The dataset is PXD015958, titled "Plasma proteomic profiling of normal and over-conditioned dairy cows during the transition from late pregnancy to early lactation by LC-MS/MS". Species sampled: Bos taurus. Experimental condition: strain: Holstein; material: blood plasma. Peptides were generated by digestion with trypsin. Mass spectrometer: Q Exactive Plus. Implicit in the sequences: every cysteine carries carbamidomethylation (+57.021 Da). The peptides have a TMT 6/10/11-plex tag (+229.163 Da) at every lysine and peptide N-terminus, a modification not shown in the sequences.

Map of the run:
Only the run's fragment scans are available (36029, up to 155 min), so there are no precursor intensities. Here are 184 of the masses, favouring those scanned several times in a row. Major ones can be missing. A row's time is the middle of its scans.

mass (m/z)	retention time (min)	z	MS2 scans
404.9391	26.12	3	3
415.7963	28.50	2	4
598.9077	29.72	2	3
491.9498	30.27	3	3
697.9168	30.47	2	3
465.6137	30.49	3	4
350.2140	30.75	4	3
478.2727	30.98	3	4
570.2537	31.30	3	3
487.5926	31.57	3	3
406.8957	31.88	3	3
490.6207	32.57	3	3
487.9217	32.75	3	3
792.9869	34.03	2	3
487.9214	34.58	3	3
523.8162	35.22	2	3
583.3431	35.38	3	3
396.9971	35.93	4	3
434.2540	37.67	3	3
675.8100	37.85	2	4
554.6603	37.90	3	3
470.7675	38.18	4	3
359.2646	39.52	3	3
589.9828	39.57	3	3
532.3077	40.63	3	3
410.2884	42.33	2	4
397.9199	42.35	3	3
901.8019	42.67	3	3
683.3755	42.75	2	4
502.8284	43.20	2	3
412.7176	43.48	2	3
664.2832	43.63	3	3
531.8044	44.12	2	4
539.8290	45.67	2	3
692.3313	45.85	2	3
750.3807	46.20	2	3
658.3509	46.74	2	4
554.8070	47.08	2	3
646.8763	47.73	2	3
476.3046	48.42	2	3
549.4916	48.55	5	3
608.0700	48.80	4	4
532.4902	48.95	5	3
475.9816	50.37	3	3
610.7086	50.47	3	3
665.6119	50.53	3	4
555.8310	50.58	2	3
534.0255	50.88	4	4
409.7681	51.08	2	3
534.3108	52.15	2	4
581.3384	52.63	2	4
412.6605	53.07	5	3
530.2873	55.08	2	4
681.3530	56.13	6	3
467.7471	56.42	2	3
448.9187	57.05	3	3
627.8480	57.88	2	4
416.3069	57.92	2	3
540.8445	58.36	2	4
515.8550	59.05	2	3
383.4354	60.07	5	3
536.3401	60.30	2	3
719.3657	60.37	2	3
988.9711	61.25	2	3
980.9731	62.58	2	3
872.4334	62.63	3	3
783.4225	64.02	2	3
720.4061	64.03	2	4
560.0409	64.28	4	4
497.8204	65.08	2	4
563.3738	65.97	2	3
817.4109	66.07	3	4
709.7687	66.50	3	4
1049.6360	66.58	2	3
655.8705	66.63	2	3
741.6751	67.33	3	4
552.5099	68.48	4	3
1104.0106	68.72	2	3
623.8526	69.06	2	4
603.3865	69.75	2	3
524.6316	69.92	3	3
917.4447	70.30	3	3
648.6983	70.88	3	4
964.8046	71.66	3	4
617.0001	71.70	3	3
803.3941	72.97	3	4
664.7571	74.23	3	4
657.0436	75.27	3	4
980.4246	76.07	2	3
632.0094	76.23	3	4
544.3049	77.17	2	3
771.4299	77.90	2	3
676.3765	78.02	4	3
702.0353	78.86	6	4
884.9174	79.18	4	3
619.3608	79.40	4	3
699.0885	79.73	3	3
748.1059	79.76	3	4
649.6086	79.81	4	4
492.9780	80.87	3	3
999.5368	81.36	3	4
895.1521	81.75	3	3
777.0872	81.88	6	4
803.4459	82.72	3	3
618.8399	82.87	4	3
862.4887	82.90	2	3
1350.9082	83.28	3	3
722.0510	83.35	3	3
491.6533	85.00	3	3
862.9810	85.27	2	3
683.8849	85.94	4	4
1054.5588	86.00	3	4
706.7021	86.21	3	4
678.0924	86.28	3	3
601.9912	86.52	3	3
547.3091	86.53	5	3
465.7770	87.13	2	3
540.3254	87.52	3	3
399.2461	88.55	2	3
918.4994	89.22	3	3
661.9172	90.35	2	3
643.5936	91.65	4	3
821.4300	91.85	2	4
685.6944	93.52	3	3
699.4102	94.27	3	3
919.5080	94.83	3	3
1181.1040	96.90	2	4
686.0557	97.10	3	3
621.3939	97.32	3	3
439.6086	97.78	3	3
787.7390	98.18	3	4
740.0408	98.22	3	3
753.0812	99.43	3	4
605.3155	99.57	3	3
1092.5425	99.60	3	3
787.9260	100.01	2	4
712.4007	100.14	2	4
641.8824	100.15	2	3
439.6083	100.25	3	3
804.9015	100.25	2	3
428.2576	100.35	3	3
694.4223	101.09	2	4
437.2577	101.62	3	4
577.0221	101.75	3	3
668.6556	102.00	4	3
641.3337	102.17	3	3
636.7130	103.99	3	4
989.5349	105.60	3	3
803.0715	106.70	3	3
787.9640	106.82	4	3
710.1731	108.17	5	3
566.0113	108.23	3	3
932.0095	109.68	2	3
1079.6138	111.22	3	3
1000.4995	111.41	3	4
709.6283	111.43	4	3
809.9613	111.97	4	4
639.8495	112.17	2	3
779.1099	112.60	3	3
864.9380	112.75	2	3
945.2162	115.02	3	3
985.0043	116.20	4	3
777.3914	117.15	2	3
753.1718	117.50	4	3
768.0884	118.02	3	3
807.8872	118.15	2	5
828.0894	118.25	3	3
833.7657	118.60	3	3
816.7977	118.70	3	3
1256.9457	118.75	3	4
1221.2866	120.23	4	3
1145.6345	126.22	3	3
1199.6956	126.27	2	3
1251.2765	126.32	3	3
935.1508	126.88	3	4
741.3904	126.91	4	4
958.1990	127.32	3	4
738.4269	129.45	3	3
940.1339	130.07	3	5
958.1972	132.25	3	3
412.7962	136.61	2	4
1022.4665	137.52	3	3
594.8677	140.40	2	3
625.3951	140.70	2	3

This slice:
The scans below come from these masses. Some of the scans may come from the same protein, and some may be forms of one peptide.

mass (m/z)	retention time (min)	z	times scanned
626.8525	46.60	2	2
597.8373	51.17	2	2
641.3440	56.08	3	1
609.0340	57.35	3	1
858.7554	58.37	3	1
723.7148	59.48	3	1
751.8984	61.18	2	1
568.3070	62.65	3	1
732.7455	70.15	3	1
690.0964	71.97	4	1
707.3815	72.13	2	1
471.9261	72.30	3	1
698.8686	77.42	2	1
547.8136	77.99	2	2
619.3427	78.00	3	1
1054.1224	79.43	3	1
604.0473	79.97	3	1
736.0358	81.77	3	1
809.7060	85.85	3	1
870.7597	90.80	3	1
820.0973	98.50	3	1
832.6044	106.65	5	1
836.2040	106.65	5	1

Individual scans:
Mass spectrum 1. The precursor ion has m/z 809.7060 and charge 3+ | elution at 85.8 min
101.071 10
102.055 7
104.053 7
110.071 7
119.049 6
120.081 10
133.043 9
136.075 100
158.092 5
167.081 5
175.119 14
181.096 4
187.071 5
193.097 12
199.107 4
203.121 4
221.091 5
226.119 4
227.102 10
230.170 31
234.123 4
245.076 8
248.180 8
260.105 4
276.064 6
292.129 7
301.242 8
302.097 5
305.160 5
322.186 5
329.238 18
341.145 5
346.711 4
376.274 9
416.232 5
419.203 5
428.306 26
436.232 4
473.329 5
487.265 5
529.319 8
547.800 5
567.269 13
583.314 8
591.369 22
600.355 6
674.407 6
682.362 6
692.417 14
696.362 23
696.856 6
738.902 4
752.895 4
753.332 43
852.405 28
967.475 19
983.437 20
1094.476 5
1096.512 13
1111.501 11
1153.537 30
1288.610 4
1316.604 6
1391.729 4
Possible sequences:
  VVYTCDEGYQMVGEMNFR (confident)
Labelled peaks: {"imm Y": 136.075, "y6+": 753.332, "intact tag": 230.170, "b8+": 1153.537, "y7+": 852.405, "b2+": 428.306, "b3+": 591.369, "y8+": 983.437, "b6+": 967.475, "b1+": 329.238, "b4+": 692.417, "y1+": 175.119, "y4+": 567.269, "b7+": 1096.512, "int. GY-CO": 193.097, "y9+": 1111.501, "imm F": 120.081, "imm Q": 101.071, "imm C(cam)": 133.043, "int. DE": 245.076, "a1+": 301.242, "imm E": 102.055, "imm M": 104.053, "int. YQ": 292.129, "int. CD": 276.064, "b4-H2O+": 674.407, "b9+": 1316.604, "y3-NH3+": 419.203, "y2-NH3+": 305.160, "y1-NH3+": 158.092, "int. DEG": 302.097, "int. EG": 187.071, "int. GY": 221.091, "y2+": 322.186, "y9-NH3+": 1094.476, "a9+": 1288.610, "y3+": 436.232, "int. QM": 260.105}

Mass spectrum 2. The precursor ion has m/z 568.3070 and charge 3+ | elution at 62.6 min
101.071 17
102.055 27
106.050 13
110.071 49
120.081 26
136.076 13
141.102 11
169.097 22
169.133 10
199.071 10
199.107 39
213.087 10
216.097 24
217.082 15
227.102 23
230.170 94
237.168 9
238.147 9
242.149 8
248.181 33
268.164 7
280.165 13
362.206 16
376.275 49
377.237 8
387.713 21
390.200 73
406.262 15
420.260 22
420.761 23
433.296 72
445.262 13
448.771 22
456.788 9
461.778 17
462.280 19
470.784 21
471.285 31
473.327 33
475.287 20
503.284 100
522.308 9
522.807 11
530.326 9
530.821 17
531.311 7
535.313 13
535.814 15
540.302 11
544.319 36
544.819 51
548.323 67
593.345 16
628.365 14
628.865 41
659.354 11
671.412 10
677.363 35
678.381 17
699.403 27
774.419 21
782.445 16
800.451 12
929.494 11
Possible sequences:
  CLPVTEPEN(+0.98)GK (confident)
Labelled peaks: {"b2+": 503.284, "intact tag": 230.170, "b1+": 390.200, "y2+": 433.296, "y3+": 548.323, "y1+": 376.275, "y4+": 677.363, "b4+": 699.403, "imm E": 102.055, "y5+": 774.419, "y5++": 387.713, "a2+": 475.287, "b5-H2O+": 782.445, "a1+": 362.206, "b5+": 800.451, "y4-H2O+": 659.354, "b6+": 929.494, "a4+": 671.412}

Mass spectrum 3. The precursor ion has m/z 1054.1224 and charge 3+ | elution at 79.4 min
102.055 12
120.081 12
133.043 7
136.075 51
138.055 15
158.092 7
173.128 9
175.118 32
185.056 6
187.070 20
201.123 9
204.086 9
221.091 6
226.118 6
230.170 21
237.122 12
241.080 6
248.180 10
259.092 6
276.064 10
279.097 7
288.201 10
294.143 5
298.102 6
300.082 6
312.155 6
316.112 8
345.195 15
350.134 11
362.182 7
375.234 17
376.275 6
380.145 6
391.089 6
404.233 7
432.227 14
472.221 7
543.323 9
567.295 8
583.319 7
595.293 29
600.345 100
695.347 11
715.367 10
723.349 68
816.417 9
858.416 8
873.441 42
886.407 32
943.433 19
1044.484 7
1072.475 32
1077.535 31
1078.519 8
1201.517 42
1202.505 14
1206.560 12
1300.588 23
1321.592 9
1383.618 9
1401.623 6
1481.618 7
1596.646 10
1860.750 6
Possible sequences:
  DSYQYGEEVTYDCDEGFGTDGPASIR (confident)
Labelled peaks: {"y6+": 600.345, "b4+": 723.349, "imm Y": 136.075, "b8+": 1201.517, "y9+": 873.441, "b5+": 886.407, "y1+": 175.118, "b7+": 1072.475, "y11+": 1077.535, "b3+": 595.293, "b9+": 1300.588, "intact tag": 230.170, "int. GE": 187.070, "b6+": 943.433, "y3+": 375.234, "b1+": 345.195, "b2+": 432.227, "imm E": 102.055, "imm F": 120.081, "y12+": 1206.560, "int. YGE": 350.134, "y2+": 288.201, "y7+": 715.367, "y15+": 1596.646, "int. DC": 276.064, "b10-H2O+": 1383.618, "y5+": 543.323, "y13+": 1321.592, "int. VT": 201.123, "y8+": 816.417, "int. VT-CO": 173.128, "a5+": 858.416, "a3+": 567.295, "int. GEE": 316.112, "a7+": 1044.484, "imm C(cam)": 133.043, "a2+": 404.233, "y14+": 1481.618, "y6-NH3+": 583.319, "y1-NH3+": 158.092, "int. YD": 279.097, "int. YG": 221.091, "y17+": 1860.750, "int. GEE-H2O": 298.102, "int. EE": 259.092, "b10+": 1401.623, "int. GPA": 226.118, "int. EE-H2O": 241.080, "int. DCD": 391.089, "int. TYD": 380.145}

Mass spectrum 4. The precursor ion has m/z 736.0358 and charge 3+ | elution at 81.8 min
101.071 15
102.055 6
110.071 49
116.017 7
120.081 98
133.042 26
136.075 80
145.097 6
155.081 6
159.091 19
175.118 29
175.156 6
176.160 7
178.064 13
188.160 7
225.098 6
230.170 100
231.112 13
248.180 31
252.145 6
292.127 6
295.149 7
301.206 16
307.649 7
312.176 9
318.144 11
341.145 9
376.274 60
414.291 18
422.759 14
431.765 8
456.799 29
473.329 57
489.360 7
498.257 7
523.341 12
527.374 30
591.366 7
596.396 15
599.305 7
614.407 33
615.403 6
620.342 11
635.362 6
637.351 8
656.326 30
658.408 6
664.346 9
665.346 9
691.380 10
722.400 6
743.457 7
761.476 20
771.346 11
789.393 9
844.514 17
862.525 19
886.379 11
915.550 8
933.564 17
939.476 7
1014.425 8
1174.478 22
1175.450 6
Possible sequences:
  ALLSFTAVCQDDGTWHR (confident)
Labelled peaks: {"intact tag": 230.170, "imm F": 120.081, "imm H": 110.071, "b4+": 614.407, "y5+": 656.326, "b3+": 527.374, "y1+": 175.118, "imm C(cam)": 133.042, "y9+": 1174.478, "b5+": 761.476, "imm W": 159.091, "b6+": 862.525, "b2+": 414.291, "b6-H2O+": 844.514, "b7+": 933.564, "b1+": 301.206, "b4-H2O+": 596.396, "imm Q": 101.071, "y7+": 886.379, "y6+": 771.346, "y2+": 312.176, "b7-H2O+": 915.550, "y8+": 1014.425, "y4+": 599.305, "y3+": 498.257, "y2-NH3+": 295.149, "b5-H2O+": 743.457}

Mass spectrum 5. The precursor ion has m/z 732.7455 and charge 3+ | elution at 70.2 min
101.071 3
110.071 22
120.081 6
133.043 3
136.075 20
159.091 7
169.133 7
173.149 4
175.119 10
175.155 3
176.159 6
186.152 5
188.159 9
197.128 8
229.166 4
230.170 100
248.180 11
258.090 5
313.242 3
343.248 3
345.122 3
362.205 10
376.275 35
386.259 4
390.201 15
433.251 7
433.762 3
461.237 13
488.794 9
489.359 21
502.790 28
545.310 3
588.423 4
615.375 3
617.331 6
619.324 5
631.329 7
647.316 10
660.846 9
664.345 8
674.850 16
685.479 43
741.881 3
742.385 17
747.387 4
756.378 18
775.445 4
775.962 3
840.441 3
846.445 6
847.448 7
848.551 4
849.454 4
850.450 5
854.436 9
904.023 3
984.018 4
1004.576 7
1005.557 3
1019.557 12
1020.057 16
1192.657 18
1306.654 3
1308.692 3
Possible sequences:
  CAWKPCSYPVIK (confident)
Labelled peaks: {"intact tag": 230.170, "y4+": 685.479, "y1+": 376.275, "b4++": 502.790, "y2+": 489.359, "imm Y": 136.075, "b8++": 756.378, "y8+": 1192.657, "b7++": 674.850, "b1+": 390.201, "b2+": 461.237, "b3+": 647.316, "a1+": 362.205, "b10++": 854.436, "int. PV": 197.128, "imm W": 159.091, "b4+": 1004.576, "b6++": 631.329, "int. PV-CO": 169.133, "a3+": 619.324, "int. PC": 258.090, "y3+": 588.423, "y5+": 848.551, "y4++": 343.248, "imm C(cam)": 133.043, "y11++": 904.023, "int. PCS": 345.122}

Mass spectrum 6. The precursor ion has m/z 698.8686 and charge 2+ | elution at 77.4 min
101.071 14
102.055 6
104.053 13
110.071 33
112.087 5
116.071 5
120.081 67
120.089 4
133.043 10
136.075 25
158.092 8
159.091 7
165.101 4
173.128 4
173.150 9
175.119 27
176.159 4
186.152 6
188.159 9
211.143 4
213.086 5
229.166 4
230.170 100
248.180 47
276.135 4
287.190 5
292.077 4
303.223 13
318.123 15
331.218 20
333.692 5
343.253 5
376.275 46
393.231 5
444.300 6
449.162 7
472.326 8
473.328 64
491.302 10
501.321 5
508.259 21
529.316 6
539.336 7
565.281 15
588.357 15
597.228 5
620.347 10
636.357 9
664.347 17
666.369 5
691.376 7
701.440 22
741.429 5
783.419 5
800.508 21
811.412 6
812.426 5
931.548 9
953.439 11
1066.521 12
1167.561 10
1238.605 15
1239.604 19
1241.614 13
Possible sequences:
  TLGSIVMMCR (confident)
Labelled peaks: {"intact tag": 230.170, "a3+": 473.328, "y1+": 175.119, "b5+": 701.440, "b6+": 800.508, "b1+": 331.218, "y2-NH3+": 318.123, "b4+": 588.357, "imm M": 104.053, "a1+": 303.223, "y9+": 1066.521, "y8+": 953.439, "imm C(cam)": 133.043, "b7+": 931.548, "y1-NH3+": 158.092, "y3-NH3+": 449.162, "b2+": 444.300, "b3+": 501.321, "imm R-NH3": 112.087, "y4+": 597.228}

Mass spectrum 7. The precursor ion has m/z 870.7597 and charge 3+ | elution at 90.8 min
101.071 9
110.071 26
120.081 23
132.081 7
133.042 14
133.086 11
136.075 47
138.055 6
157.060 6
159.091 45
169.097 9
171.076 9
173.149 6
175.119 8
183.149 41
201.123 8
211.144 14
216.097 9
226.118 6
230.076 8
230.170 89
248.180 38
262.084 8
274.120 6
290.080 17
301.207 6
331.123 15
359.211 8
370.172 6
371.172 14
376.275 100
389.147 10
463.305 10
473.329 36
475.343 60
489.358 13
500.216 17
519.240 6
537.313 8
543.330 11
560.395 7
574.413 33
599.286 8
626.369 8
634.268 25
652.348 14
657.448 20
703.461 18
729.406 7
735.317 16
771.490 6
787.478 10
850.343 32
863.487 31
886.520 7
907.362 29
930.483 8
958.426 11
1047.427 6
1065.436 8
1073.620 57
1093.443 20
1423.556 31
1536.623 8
Possible sequences:
  ECDTN(+0.98)GWTNDIPICEVVK with an M+1 precursor (probable)
Labelled peaks: {"y1+": 376.275, "intact tag": 230.170, "y2+": 475.343, "y7+": 1073.620, "imm W": 159.091, "int. IP-CO": 183.149, "y3+": 574.413, "b5+": 850.343, "b10+": 1423.556, "y5+": 863.487, "b6+": 907.362, "b3+": 634.268, "b7+": 1093.443, "y4+": 703.461, "int. CE": 290.080, "int. PICE": 500.216, "b4+": 735.317, "int. TND": 331.123, "int. IP": 211.144, "imm C(cam)": 133.042, "int. PIC": 371.172, "int. CEV": 389.147, "int. TN": 216.097, "b1+": 359.211, "y7++": 537.313, "int. ND": 230.076, "int. CE-CO": 262.084, "int. PICEV": 599.286, "int. IC": 274.120, "b2+": 519.240}

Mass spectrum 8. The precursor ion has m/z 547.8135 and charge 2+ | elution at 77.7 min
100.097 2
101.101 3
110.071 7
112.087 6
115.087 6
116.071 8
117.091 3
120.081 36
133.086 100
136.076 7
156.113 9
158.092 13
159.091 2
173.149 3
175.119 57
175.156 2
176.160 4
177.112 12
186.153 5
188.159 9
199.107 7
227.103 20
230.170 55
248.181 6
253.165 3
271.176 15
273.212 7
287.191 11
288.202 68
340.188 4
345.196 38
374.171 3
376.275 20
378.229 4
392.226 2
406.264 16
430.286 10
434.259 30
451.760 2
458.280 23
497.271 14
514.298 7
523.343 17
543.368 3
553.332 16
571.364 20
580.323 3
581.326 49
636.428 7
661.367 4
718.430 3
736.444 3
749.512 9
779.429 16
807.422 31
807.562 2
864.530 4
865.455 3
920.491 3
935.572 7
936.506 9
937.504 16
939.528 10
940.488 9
Possible sequences:
  GFFPEIR (probable)
Labelled peaks: {"y2+": 288.202, "y1+": 175.119, "intact tag": 230.170, "b3+": 581.326, "imm F": 120.081, "b5+": 807.422, "b2+": 434.259, "int. PE": 227.103, "a3+": 553.332, "a2+": 406.264, "a5+": 779.429, "y2-NH3+": 271.176, "y4-NH3+": 497.271, "y1-NH3+": 158.092, "b1+": 287.191, "y4+": 514.298, "int. PE-CO": 199.107, "imm R-NH3": 112.087, "int. PEI": 340.188, "y5+": 661.367, "int. FPE": 374.171}

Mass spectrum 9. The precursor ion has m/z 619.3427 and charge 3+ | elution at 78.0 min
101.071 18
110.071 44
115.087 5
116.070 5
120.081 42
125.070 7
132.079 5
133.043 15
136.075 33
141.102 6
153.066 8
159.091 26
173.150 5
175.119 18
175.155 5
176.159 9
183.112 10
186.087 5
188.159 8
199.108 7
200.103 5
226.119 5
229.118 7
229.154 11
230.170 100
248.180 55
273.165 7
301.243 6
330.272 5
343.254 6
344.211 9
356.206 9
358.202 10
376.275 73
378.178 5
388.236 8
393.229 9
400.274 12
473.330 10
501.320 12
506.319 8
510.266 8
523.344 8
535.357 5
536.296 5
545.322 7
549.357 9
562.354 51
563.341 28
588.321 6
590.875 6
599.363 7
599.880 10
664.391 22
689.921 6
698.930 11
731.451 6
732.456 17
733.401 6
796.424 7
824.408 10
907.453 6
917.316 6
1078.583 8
Possible sequences:
  GLYTCTAQGIWK (confident)
Labelled peaks: {"intact tag": 230.170, "y1+": 376.275, "y2+": 562.354, "imm Y": 136.075, "b3+": 563.341, "imm W": 159.091, "b4+": 664.391, "imm Q": 101.071, "y4+": 732.456, "imm C(cam)": 133.043, "b2+": 400.274, "b5+": 824.408, "y2-NH3++": 273.165, "a5+": 796.424, "b3-H2O+": 545.322, "b6-H2O+": 907.453}

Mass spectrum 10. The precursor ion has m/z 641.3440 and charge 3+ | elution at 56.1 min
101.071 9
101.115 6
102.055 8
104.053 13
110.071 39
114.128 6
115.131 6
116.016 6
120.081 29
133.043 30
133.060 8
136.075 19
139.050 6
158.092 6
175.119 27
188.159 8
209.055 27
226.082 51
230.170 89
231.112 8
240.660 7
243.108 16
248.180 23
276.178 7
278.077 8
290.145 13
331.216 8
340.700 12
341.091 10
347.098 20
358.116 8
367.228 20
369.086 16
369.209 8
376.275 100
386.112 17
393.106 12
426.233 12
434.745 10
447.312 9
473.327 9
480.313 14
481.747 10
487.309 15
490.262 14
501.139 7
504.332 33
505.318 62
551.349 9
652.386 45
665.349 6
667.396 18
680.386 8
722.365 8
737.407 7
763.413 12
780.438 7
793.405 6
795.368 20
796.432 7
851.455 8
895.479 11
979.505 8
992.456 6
Possible sequences:
  HLAEGNQFEYGAK (confident)
Labelled peaks: {"y1+": 376.275, "intact tag": 230.170, "imm H": 110.071, "y3+": 504.332, "imm F": 120.081, "b1+": 367.228, "imm Y": 136.075, "y4+": 667.396, "y3-NH3+": 487.309, "b7++": 490.262, "b2+": 480.313, "b6++": 426.233, "b4++": 340.700, "b7-NH3++": 481.747, "imm Q": 101.071, "b3+": 551.349, "y2+": 447.312, "imm E": 102.055, "b5++": 369.209, "b7+": 979.505, "b4+": 680.386, "b6+": 851.455, "b3++": 276.178, "b5+": 737.407, "b2++": 240.660, "y5+": 796.432}

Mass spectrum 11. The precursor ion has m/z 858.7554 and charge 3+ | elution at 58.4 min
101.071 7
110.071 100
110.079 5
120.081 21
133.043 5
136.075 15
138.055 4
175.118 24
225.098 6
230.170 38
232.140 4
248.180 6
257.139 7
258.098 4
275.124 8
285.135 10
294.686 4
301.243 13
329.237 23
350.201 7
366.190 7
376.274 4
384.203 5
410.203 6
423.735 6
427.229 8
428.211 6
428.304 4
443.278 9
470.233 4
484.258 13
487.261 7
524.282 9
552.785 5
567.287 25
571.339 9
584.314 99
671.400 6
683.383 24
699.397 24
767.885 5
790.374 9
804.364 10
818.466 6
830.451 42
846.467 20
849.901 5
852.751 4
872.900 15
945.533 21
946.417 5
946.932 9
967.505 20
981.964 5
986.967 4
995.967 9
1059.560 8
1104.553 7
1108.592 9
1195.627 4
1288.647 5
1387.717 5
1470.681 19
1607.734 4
Possible sequences:
  VNQQFVYSCDHHFVPPSQR (confident)
Labelled peaks: {"imm H": 110.071, "y5+": 584.314, "y7+": 830.451, "intact tag": 230.170, "y5-NH3+": 567.287, "b4+": 699.397, "y6+": 683.383, "y1+": 175.118, "b1+": 329.237, "imm F": 120.081, "b6+": 945.533, "b5+": 846.467, "y8+": 967.505, "b10+": 1470.681, "b12++": 872.900, "imm Y": 136.075, "a1+": 301.243, "y8++": 484.258, "b11++": 804.364, "int. HF": 285.135, "b14++": 995.967, "b7+": 1108.592, "b3+": 571.339, "b2+": 443.278, "int. HH": 275.124, "y9+": 1104.553, "imm Q": 101.071, "y4+": 487.261, "int. HF-CO": 257.139, "a4+": 671.400, "int. FVY": 410.203, "a5+": 818.466, "y9++": 552.785, "imm C(cam)": 133.043, "int. HFV": 384.203, "b11+": 1607.734, "y4-NH3+": 470.233, "prec-H2O+++": 852.751, "b14-H2O++": 986.967, "b8+": 1195.627}

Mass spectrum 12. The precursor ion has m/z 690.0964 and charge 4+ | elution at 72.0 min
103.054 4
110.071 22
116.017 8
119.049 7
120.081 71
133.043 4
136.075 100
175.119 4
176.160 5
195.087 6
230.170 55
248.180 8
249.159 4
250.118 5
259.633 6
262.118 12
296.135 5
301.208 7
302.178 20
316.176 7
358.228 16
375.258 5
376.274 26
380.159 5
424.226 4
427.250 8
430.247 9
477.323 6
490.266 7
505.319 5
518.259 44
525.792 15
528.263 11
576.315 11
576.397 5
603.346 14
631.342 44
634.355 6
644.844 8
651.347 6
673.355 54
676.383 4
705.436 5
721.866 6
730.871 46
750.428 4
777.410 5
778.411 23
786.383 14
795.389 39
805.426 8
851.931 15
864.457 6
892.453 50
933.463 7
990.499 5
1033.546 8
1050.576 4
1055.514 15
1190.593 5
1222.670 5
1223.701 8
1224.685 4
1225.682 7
Possible sequences:
  QCIFNYLEN(+0.98)GHTPYREEK (confident)
Labelled peaks: {"imm Y": 136.075, "imm F": 120.081, "intact tag": 230.170, "y9++": 673.355, "b5+": 892.453, "y10++": 730.871, "b3+": 631.342, "b2+": 518.259, "y11++": 795.389, "y1+": 376.274, "b4+": 778.411, "imm H": 110.071, "b1+": 358.228, "y12++": 851.931, "y6++": 525.792, "b6+": 1055.514, "y11-H2O++": 786.383, "a3+": 603.346, "int. FN": 262.118, "y7++": 576.315, "y8++": 644.844, "y6-NH3+": 1033.546, "y13++": 933.463, "a2+": 490.266, "int. GH": 195.087, "a5+": 864.457, "y10-H2O++": 721.866, "y3+": 634.355, "y2+": 505.319, "int. GHT": 296.135, "imm C(cam)": 133.043, "y6+": 1050.576}

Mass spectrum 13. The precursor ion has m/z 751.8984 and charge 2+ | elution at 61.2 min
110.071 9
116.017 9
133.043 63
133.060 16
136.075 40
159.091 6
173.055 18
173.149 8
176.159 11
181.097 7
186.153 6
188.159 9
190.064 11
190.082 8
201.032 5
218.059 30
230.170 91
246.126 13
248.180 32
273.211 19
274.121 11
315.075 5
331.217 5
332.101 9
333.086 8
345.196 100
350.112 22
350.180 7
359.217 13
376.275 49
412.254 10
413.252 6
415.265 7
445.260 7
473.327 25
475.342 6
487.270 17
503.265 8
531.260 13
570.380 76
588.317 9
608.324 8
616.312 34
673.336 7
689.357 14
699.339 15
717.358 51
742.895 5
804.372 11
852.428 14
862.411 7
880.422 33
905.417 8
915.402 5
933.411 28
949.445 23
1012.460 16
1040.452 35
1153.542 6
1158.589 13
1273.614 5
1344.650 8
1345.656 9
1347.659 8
Possible sequences:
  N(+0.98)GEWSEPPK (confident)
Labelled peaks: {"b1+": 345.196, "intact tag": 230.170, "y3+": 570.380, "y1+": 376.275, "b6+": 933.411, "y2+": 473.327, "b7-H2O+": 1012.460, "b3+": 531.260, "y8+": 1158.589, "b5+": 804.372, "a6+": 905.417, "a3+": 503.265, "imm W": 159.091, "prec-H2O++": 742.895, "b6-H2O+": 915.402}

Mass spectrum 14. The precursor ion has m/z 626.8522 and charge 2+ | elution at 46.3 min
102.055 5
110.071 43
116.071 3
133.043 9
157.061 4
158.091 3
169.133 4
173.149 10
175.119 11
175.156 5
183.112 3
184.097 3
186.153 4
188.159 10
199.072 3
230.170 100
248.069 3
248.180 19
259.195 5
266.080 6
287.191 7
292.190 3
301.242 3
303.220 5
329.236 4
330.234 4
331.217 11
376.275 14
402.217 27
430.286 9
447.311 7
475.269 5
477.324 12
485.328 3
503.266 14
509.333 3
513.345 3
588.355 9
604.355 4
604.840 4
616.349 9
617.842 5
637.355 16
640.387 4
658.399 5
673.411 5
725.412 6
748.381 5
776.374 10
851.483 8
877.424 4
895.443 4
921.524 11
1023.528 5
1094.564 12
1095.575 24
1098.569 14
Possible sequences:
  GDTICTK (confident)
Labelled peaks: {"intact tag": 230.170, "b2+": 402.217, "y3+": 637.355, "y1+": 376.275, "b3+": 503.266, "y2+": 477.324, "b5+": 776.374, "b4+": 616.349, "a4+": 588.355, "imm C(cam)": 133.043, "y5+": 851.483, "b1+": 287.191, "a3+": 475.269, "prec-H2O++": 617.842, "a5+": 748.381, "a1+": 259.195, "b6+": 877.424}

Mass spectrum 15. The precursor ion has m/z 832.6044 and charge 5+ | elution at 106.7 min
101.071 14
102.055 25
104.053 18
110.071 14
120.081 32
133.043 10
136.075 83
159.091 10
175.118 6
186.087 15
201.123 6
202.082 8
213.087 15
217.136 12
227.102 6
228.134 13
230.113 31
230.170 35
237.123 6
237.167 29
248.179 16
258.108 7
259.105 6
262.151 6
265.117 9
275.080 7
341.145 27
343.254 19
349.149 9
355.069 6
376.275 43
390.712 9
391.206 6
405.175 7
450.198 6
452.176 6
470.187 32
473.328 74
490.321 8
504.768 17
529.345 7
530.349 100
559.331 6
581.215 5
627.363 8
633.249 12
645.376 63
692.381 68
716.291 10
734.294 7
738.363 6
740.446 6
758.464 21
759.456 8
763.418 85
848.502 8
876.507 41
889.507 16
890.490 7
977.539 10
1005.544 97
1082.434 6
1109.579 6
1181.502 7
Possible sequences:
  IFSDALEPDQEYTYGQVVQFECNSGYMLDGPK (probable)
Labelled peaks: {"y3+": 530.349, "b7+": 1005.544, "b5+": 763.418, "imm Y": 136.075, "y2+": 473.328, "b4+": 692.381, "y4+": 645.376, "y1+": 376.275, "b6+": 876.507, "intact tag": 230.170, "imm F": 120.081, "int. EPDQ": 470.187, "int. QE-CO": 230.113, "y2++": 237.167, "int. PDQ": 341.145, "imm E": 102.055, "y5+": 758.464, "b1+": 343.254, "imm M": 104.053, "y6+": 889.507, "int. PD": 213.087, "int. GQ": 186.087, "imm Q": 101.071, "int. QV": 228.134, "int. PDQEY": 633.249, "imm C(cam)": 133.043, "int. YGQ": 349.149, "int. YT": 265.117, "int. NS": 202.082, "b2+": 490.321, "y4-H2O+": 627.363, "a6+": 848.502, "int. CN": 275.080, "int. PDQEYT": 734.294, "int. QFE": 405.175, "int. QE": 258.108, "int. EP": 227.102, "int. NSG": 259.105, "y8+": 1109.579, "int. TYGQ": 450.198, "y5-H2O+": 740.446, "int. YT-CO": 237.123}

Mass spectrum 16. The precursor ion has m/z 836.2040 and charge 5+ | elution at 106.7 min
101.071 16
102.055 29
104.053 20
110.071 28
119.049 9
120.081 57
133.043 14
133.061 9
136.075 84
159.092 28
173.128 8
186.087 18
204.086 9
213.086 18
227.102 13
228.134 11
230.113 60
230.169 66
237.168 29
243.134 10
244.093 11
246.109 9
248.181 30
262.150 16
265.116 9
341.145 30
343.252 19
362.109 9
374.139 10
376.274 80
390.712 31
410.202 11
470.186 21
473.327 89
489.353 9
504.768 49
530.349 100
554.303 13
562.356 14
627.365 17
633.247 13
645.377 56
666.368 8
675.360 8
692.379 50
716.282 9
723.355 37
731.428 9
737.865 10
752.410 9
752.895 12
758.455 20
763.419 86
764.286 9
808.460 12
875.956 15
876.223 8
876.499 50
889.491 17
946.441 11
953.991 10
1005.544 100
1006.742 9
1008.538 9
Possible sequences:
  IFSDALEPDQEYTYGQVVQFECNSGYM(+15.99)LDGPK with an M+2 precursor (possible)
  IFSDALEP(+15.99)DQEYTYGQVVQFECNSGYMLDGPK with an M+2 precursor (unlikely)
Labelled peaks, taking the likeliest candidate: {"y3+": 530.349, "b7+": 1005.544, "y2+": 473.327, "b5+": 763.419, "imm Y": 136.075, "y1+": 376.274, "intact tag": 230.169, "imm F": 120.081, "y4+": 645.377, "b6+": 876.499, "b4+": 692.379, "int. PDQ": 341.145, "y2++": 237.168, "imm E": 102.055, "int. EPDQ": 470.186, "imm M": 104.053, "y5+": 758.455, "b1+": 343.252, "int. PD": 213.086, "int. GQ": 186.087, "y4-H2O+": 627.365, "imm Q": 101.071, "imm C(cam)": 133.043, "int. EP": 227.102, "int. PDQEY": 633.247, "int. QV": 228.134, "int. DQ": 244.093, "int. LE": 243.134, "int. YT": 265.116}

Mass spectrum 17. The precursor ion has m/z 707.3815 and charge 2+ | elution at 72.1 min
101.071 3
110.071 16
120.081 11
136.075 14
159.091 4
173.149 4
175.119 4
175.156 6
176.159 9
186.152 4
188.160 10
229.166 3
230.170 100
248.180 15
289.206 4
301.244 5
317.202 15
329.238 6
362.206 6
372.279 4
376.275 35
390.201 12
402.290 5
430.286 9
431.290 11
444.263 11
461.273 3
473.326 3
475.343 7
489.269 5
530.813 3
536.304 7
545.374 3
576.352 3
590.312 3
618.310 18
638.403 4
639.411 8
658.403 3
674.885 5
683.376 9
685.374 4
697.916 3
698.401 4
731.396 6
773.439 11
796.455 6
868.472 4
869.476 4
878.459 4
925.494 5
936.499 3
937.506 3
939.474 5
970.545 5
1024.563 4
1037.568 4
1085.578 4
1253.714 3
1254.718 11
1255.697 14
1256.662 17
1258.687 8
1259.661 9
Possible sequences:
  CVEIFCK (probable)
Labelled peaks: {"intact tag": 230.170, "y1+": 376.275, "b3+": 618.310, "b1+": 390.201, "imm F": 120.081, "y3+": 683.376, "y2+": 536.304, "a1+": 362.206, "y4+": 796.455, "b4+": 731.396, "y5+": 925.494, "b2+": 489.269, "y6+": 1024.563, "b5+": 878.459, "a2+": 461.273, "a3+": 590.312}

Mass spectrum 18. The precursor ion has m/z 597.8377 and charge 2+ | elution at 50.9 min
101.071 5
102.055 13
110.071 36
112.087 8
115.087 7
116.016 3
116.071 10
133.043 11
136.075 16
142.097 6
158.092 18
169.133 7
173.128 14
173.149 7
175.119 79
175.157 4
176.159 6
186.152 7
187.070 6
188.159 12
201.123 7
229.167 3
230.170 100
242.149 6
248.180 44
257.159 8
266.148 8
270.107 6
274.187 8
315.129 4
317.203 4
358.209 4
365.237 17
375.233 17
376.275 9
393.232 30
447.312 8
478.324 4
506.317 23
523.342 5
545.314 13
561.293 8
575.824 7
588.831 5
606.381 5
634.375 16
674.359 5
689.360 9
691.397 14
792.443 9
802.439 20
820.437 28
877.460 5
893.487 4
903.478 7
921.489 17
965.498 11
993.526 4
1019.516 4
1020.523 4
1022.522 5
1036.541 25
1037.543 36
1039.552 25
Possible sequences:
  YLQGETVR (confident)
Labelled peaks: {"intact tag": 230.170, "y1+": 175.119, "b1+": 393.232, "b5+": 820.437, "b2+": 506.317, "y7+": 802.439, "y1-NH3+": 158.092, "a1+": 365.237, "y3+": 375.233, "b6+": 921.489, "b3+": 634.375, "imm Y": 136.075, "int. TV-CO": 173.128, "b4+": 691.397, "imm E": 102.055, "y6+": 689.360, "a5+": 792.443, "imm R-NH3": 112.087, "y2+": 274.187, "y2-NH3+": 257.159, "y5+": 561.293, "b6-H2O+": 903.478, "int. TV": 201.123, "int. LQ": 242.149, "int. GE": 187.070, "prec-H2O++": 588.831, "a3+": 606.381, "imm Q": 101.071, "a6+": 893.487, "y3-NH3+": 358.209, "a2+": 478.324, "int. QGE": 315.129}

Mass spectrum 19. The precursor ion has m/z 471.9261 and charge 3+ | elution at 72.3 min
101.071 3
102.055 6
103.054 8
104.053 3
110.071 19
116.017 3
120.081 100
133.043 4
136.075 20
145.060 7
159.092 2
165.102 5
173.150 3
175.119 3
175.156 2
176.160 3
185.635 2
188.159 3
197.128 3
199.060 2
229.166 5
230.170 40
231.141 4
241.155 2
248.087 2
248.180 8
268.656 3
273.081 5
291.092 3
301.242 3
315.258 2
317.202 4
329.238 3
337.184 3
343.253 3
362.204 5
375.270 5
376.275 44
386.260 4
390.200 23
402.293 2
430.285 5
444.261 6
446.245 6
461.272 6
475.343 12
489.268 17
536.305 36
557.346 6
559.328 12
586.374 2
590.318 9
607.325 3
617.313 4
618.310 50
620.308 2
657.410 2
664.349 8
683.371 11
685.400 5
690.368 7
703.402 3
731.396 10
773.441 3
The same neutral mass as scan 17, at another charge and at about the same time. Shared peaks include scan 17's b1+, b2+, b3+, b4+, y1+, y2+ and y3+.
Possible sequences:
  CVEIFCK (confident)
Labelled peaks: {"imm F": 120.081, "b3+": 618.310, "y1+": 376.275, "intact tag": 230.170, "y2+": 536.305, "b1+": 390.200, "b2+": 489.268, "y3+": 683.371, "b4+": 731.396, "a3+": 590.318, "imm E": 102.055, "a2+": 461.272, "a1+": 362.204, "imm C(cam)": 133.043, "y2++": 268.656, "a4+": 703.402}

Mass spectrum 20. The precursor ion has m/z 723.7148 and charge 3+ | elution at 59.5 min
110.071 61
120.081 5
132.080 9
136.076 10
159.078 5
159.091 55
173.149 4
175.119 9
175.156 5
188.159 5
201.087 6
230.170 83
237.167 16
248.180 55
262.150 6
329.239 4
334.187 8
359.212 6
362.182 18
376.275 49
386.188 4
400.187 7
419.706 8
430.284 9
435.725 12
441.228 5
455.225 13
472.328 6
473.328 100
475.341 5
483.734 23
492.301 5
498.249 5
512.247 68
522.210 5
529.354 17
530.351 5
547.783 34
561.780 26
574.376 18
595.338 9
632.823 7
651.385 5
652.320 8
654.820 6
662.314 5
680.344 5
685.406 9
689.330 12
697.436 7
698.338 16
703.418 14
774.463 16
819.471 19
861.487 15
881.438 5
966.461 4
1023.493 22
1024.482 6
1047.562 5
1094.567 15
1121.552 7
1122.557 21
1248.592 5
Possible sequences:
  Q(-17.03)IHCSAGGVWSAETPK (unlikely)
Labelled peaks: {"y2+": 473.328, "intact tag": 230.170, "b8++": 512.247, "imm H": 110.071, "imm W": 159.091, "y1+": 376.275, "b9++": 561.780, "b7++": 483.734, "b8+": 1023.493, "b9+": 1122.557, "y3+": 574.376, "y2++": 237.167, "b11++": 698.338, "y6+": 861.487, "y4+": 703.418, "b6++": 455.225, "b11-H2O++": 689.330, "y4-H2O+": 685.406, "b5++": 419.706, "b10++": 654.820, "int. AE": 201.087, "int. SA": 159.078, "y7+": 1047.562, "b7+": 966.461}

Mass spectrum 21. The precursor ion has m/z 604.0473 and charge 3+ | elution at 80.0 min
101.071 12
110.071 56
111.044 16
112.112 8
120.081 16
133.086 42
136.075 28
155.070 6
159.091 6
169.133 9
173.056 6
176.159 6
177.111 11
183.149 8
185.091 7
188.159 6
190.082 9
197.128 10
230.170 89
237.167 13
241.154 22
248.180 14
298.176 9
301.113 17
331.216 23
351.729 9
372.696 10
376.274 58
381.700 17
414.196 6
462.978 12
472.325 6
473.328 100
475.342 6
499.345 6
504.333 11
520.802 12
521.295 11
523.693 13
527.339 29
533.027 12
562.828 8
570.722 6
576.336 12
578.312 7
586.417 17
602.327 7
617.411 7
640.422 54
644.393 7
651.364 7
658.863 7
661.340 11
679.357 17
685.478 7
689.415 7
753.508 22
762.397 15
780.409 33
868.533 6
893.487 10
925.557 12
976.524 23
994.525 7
Possible sequences:
  TPVILN(+0.98)GQAVLPK with an M+1 precursor (probable)
Labelled peaks: {"y2+": 473.328, "intact tag": 230.170, "y1+": 376.274, "b4+": 640.422, "b3+": 527.339, "b1+": 331.216, "b5+": 753.508, "int. N(+0.98)GQ": 301.113, "y3+": 586.417, "y2++": 237.167, "b7+": 925.557, "imm Q": 101.071, "y4+": 685.478, "b6+": 868.533, "a3+": 499.345, "int. LN(+0.98)GQ": 414.196}

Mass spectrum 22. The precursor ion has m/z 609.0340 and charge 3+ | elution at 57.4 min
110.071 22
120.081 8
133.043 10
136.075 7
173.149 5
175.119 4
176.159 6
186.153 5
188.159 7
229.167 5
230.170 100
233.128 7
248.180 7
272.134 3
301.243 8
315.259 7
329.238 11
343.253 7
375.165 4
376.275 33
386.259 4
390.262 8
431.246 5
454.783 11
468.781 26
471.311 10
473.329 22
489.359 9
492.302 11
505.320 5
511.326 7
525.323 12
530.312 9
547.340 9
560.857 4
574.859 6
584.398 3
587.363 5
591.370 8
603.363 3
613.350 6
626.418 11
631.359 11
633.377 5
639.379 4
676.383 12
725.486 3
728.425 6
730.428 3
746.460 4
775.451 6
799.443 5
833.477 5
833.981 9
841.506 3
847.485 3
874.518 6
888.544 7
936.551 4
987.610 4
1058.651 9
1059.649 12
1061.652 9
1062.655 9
Possible sequences:
  KGYELVEGNK with an M+1 precursor (confident)
Labelled peaks: {"intact tag": 230.170, "y1+": 376.275, "b4++": 468.781, "b5++": 525.323, "y4+": 676.383, "y3-NH3+": 530.312, "y3+": 547.340, "imm Y": 136.075, "y6+": 888.544, "b6++": 574.859, "y5+": 775.451, "b4+": 936.551, "b7++": 639.379}

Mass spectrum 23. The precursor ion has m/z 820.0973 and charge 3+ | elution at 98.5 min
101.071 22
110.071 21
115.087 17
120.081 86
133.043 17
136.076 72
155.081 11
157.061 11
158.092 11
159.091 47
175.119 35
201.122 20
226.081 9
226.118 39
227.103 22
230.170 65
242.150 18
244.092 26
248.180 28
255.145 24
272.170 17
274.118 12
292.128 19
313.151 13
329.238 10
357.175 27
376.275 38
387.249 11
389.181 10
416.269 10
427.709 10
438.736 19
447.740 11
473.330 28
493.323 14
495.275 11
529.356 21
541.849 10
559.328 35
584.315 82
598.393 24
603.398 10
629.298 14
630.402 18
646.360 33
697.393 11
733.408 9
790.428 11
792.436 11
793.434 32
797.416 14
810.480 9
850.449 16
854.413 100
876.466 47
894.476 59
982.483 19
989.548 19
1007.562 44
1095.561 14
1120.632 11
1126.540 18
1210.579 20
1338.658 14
Possible sequences:
  TLDSFTIIQDLQPQYQYR (confident)
Labelled peaks: {"y6+": 854.413, "imm F": 120.081, "imm Y": 136.076, "intact tag": 230.170, "b6+": 894.476, "b6-H2O+": 876.466, "b7+": 1007.562, "int. QP": 226.118, "b3+": 559.328, "y1+": 175.119, "b4+": 646.360, "b5+": 793.434, "int. IQD": 357.175, "int. QD": 244.092, "imm Q": 101.071, "y9+": 1210.579, "b7-H2O+": 989.548, "y7+": 982.483, "int. QY": 292.128, "int. IQ": 242.150, "y8+": 1095.561, "y10+": 1338.658, "y4+": 629.298, "b8+": 1120.632, "y1-NH3+": 158.092, "int. PQY": 389.181, "y6++": 427.709}

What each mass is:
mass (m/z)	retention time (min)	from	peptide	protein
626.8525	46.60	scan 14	GDTICTK	CFH
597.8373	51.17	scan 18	YLQGETVR	CFH
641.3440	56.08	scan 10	HLAEGNQFEYGAK	a variant or close relative of CFH
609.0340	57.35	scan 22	KGYELVEGNK with an M+1 precursor	C1R
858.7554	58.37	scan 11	VNQQFVYSCDHHFVPPSQR	CFH
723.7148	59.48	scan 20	Q(-17.03)IHCSAGGVWSAETPK (only a guess)	CFH, if the peptide is right
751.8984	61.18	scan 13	N(+0.98)GEWSEPPK	a variant or close relative of CFH
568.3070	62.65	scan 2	CLPVTEPEN(+0.98)GK	CFH
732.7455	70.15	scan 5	CAWKPCSYPVIK	CFH
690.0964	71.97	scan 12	QCIFNYLEN(+0.98)GHTPYREEK	CFH
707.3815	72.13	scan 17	CVEIFCK	CFH
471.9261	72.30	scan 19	CVEIFCK	CFH
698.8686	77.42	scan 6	TLGSIVMMCR	CFH
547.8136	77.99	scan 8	GFFPEIR	CFH
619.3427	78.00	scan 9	GLYTCTAQGIWK	C1R
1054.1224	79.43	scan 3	DSYQYGEEVTYDCDEGFGTDGPASIR	a variant or close relative of CFH
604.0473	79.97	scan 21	TPVILN(+0.98)GQAVLPK with an M+1 precursor	CFH
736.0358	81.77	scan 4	ALLSFTAVCQDDGTWHR	C1R
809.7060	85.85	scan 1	VVYTCDEGYQMVGEMNFR	CFH
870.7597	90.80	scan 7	ECDTN(+0.98)GWTNDIPICEVVK with an M+1 precursor	CFH
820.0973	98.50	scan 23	TLDSFTIIQDLQPQYQYR	C1R
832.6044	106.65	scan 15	IFSDALEPDQEYTYGQVVQFECNSGYMLDGPK	CFH
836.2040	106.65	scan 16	IFSDALEPDQEYTYGQVVQFECNSGYM(+15.99)LDGPK with an M+2 precursor (site uncertain)	CFH

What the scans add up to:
- Scans 1, 2, 3, 5, 6, 7, 8, 10, 11, 12, 13, 14, 15, 16, 17, 18, 19 and 21: 16 peptides of Complement factor H (CFH, Q28085) or of its close relatives. Scan 20 may belong here too.
- Scans 4, 9, 22 and 23: 4 peptides of Complement C1r subcomponent (C1R, A0A3Q1MGP1). These scans cover residues 328-345, 354-380 and 439-450 of its 719 residues.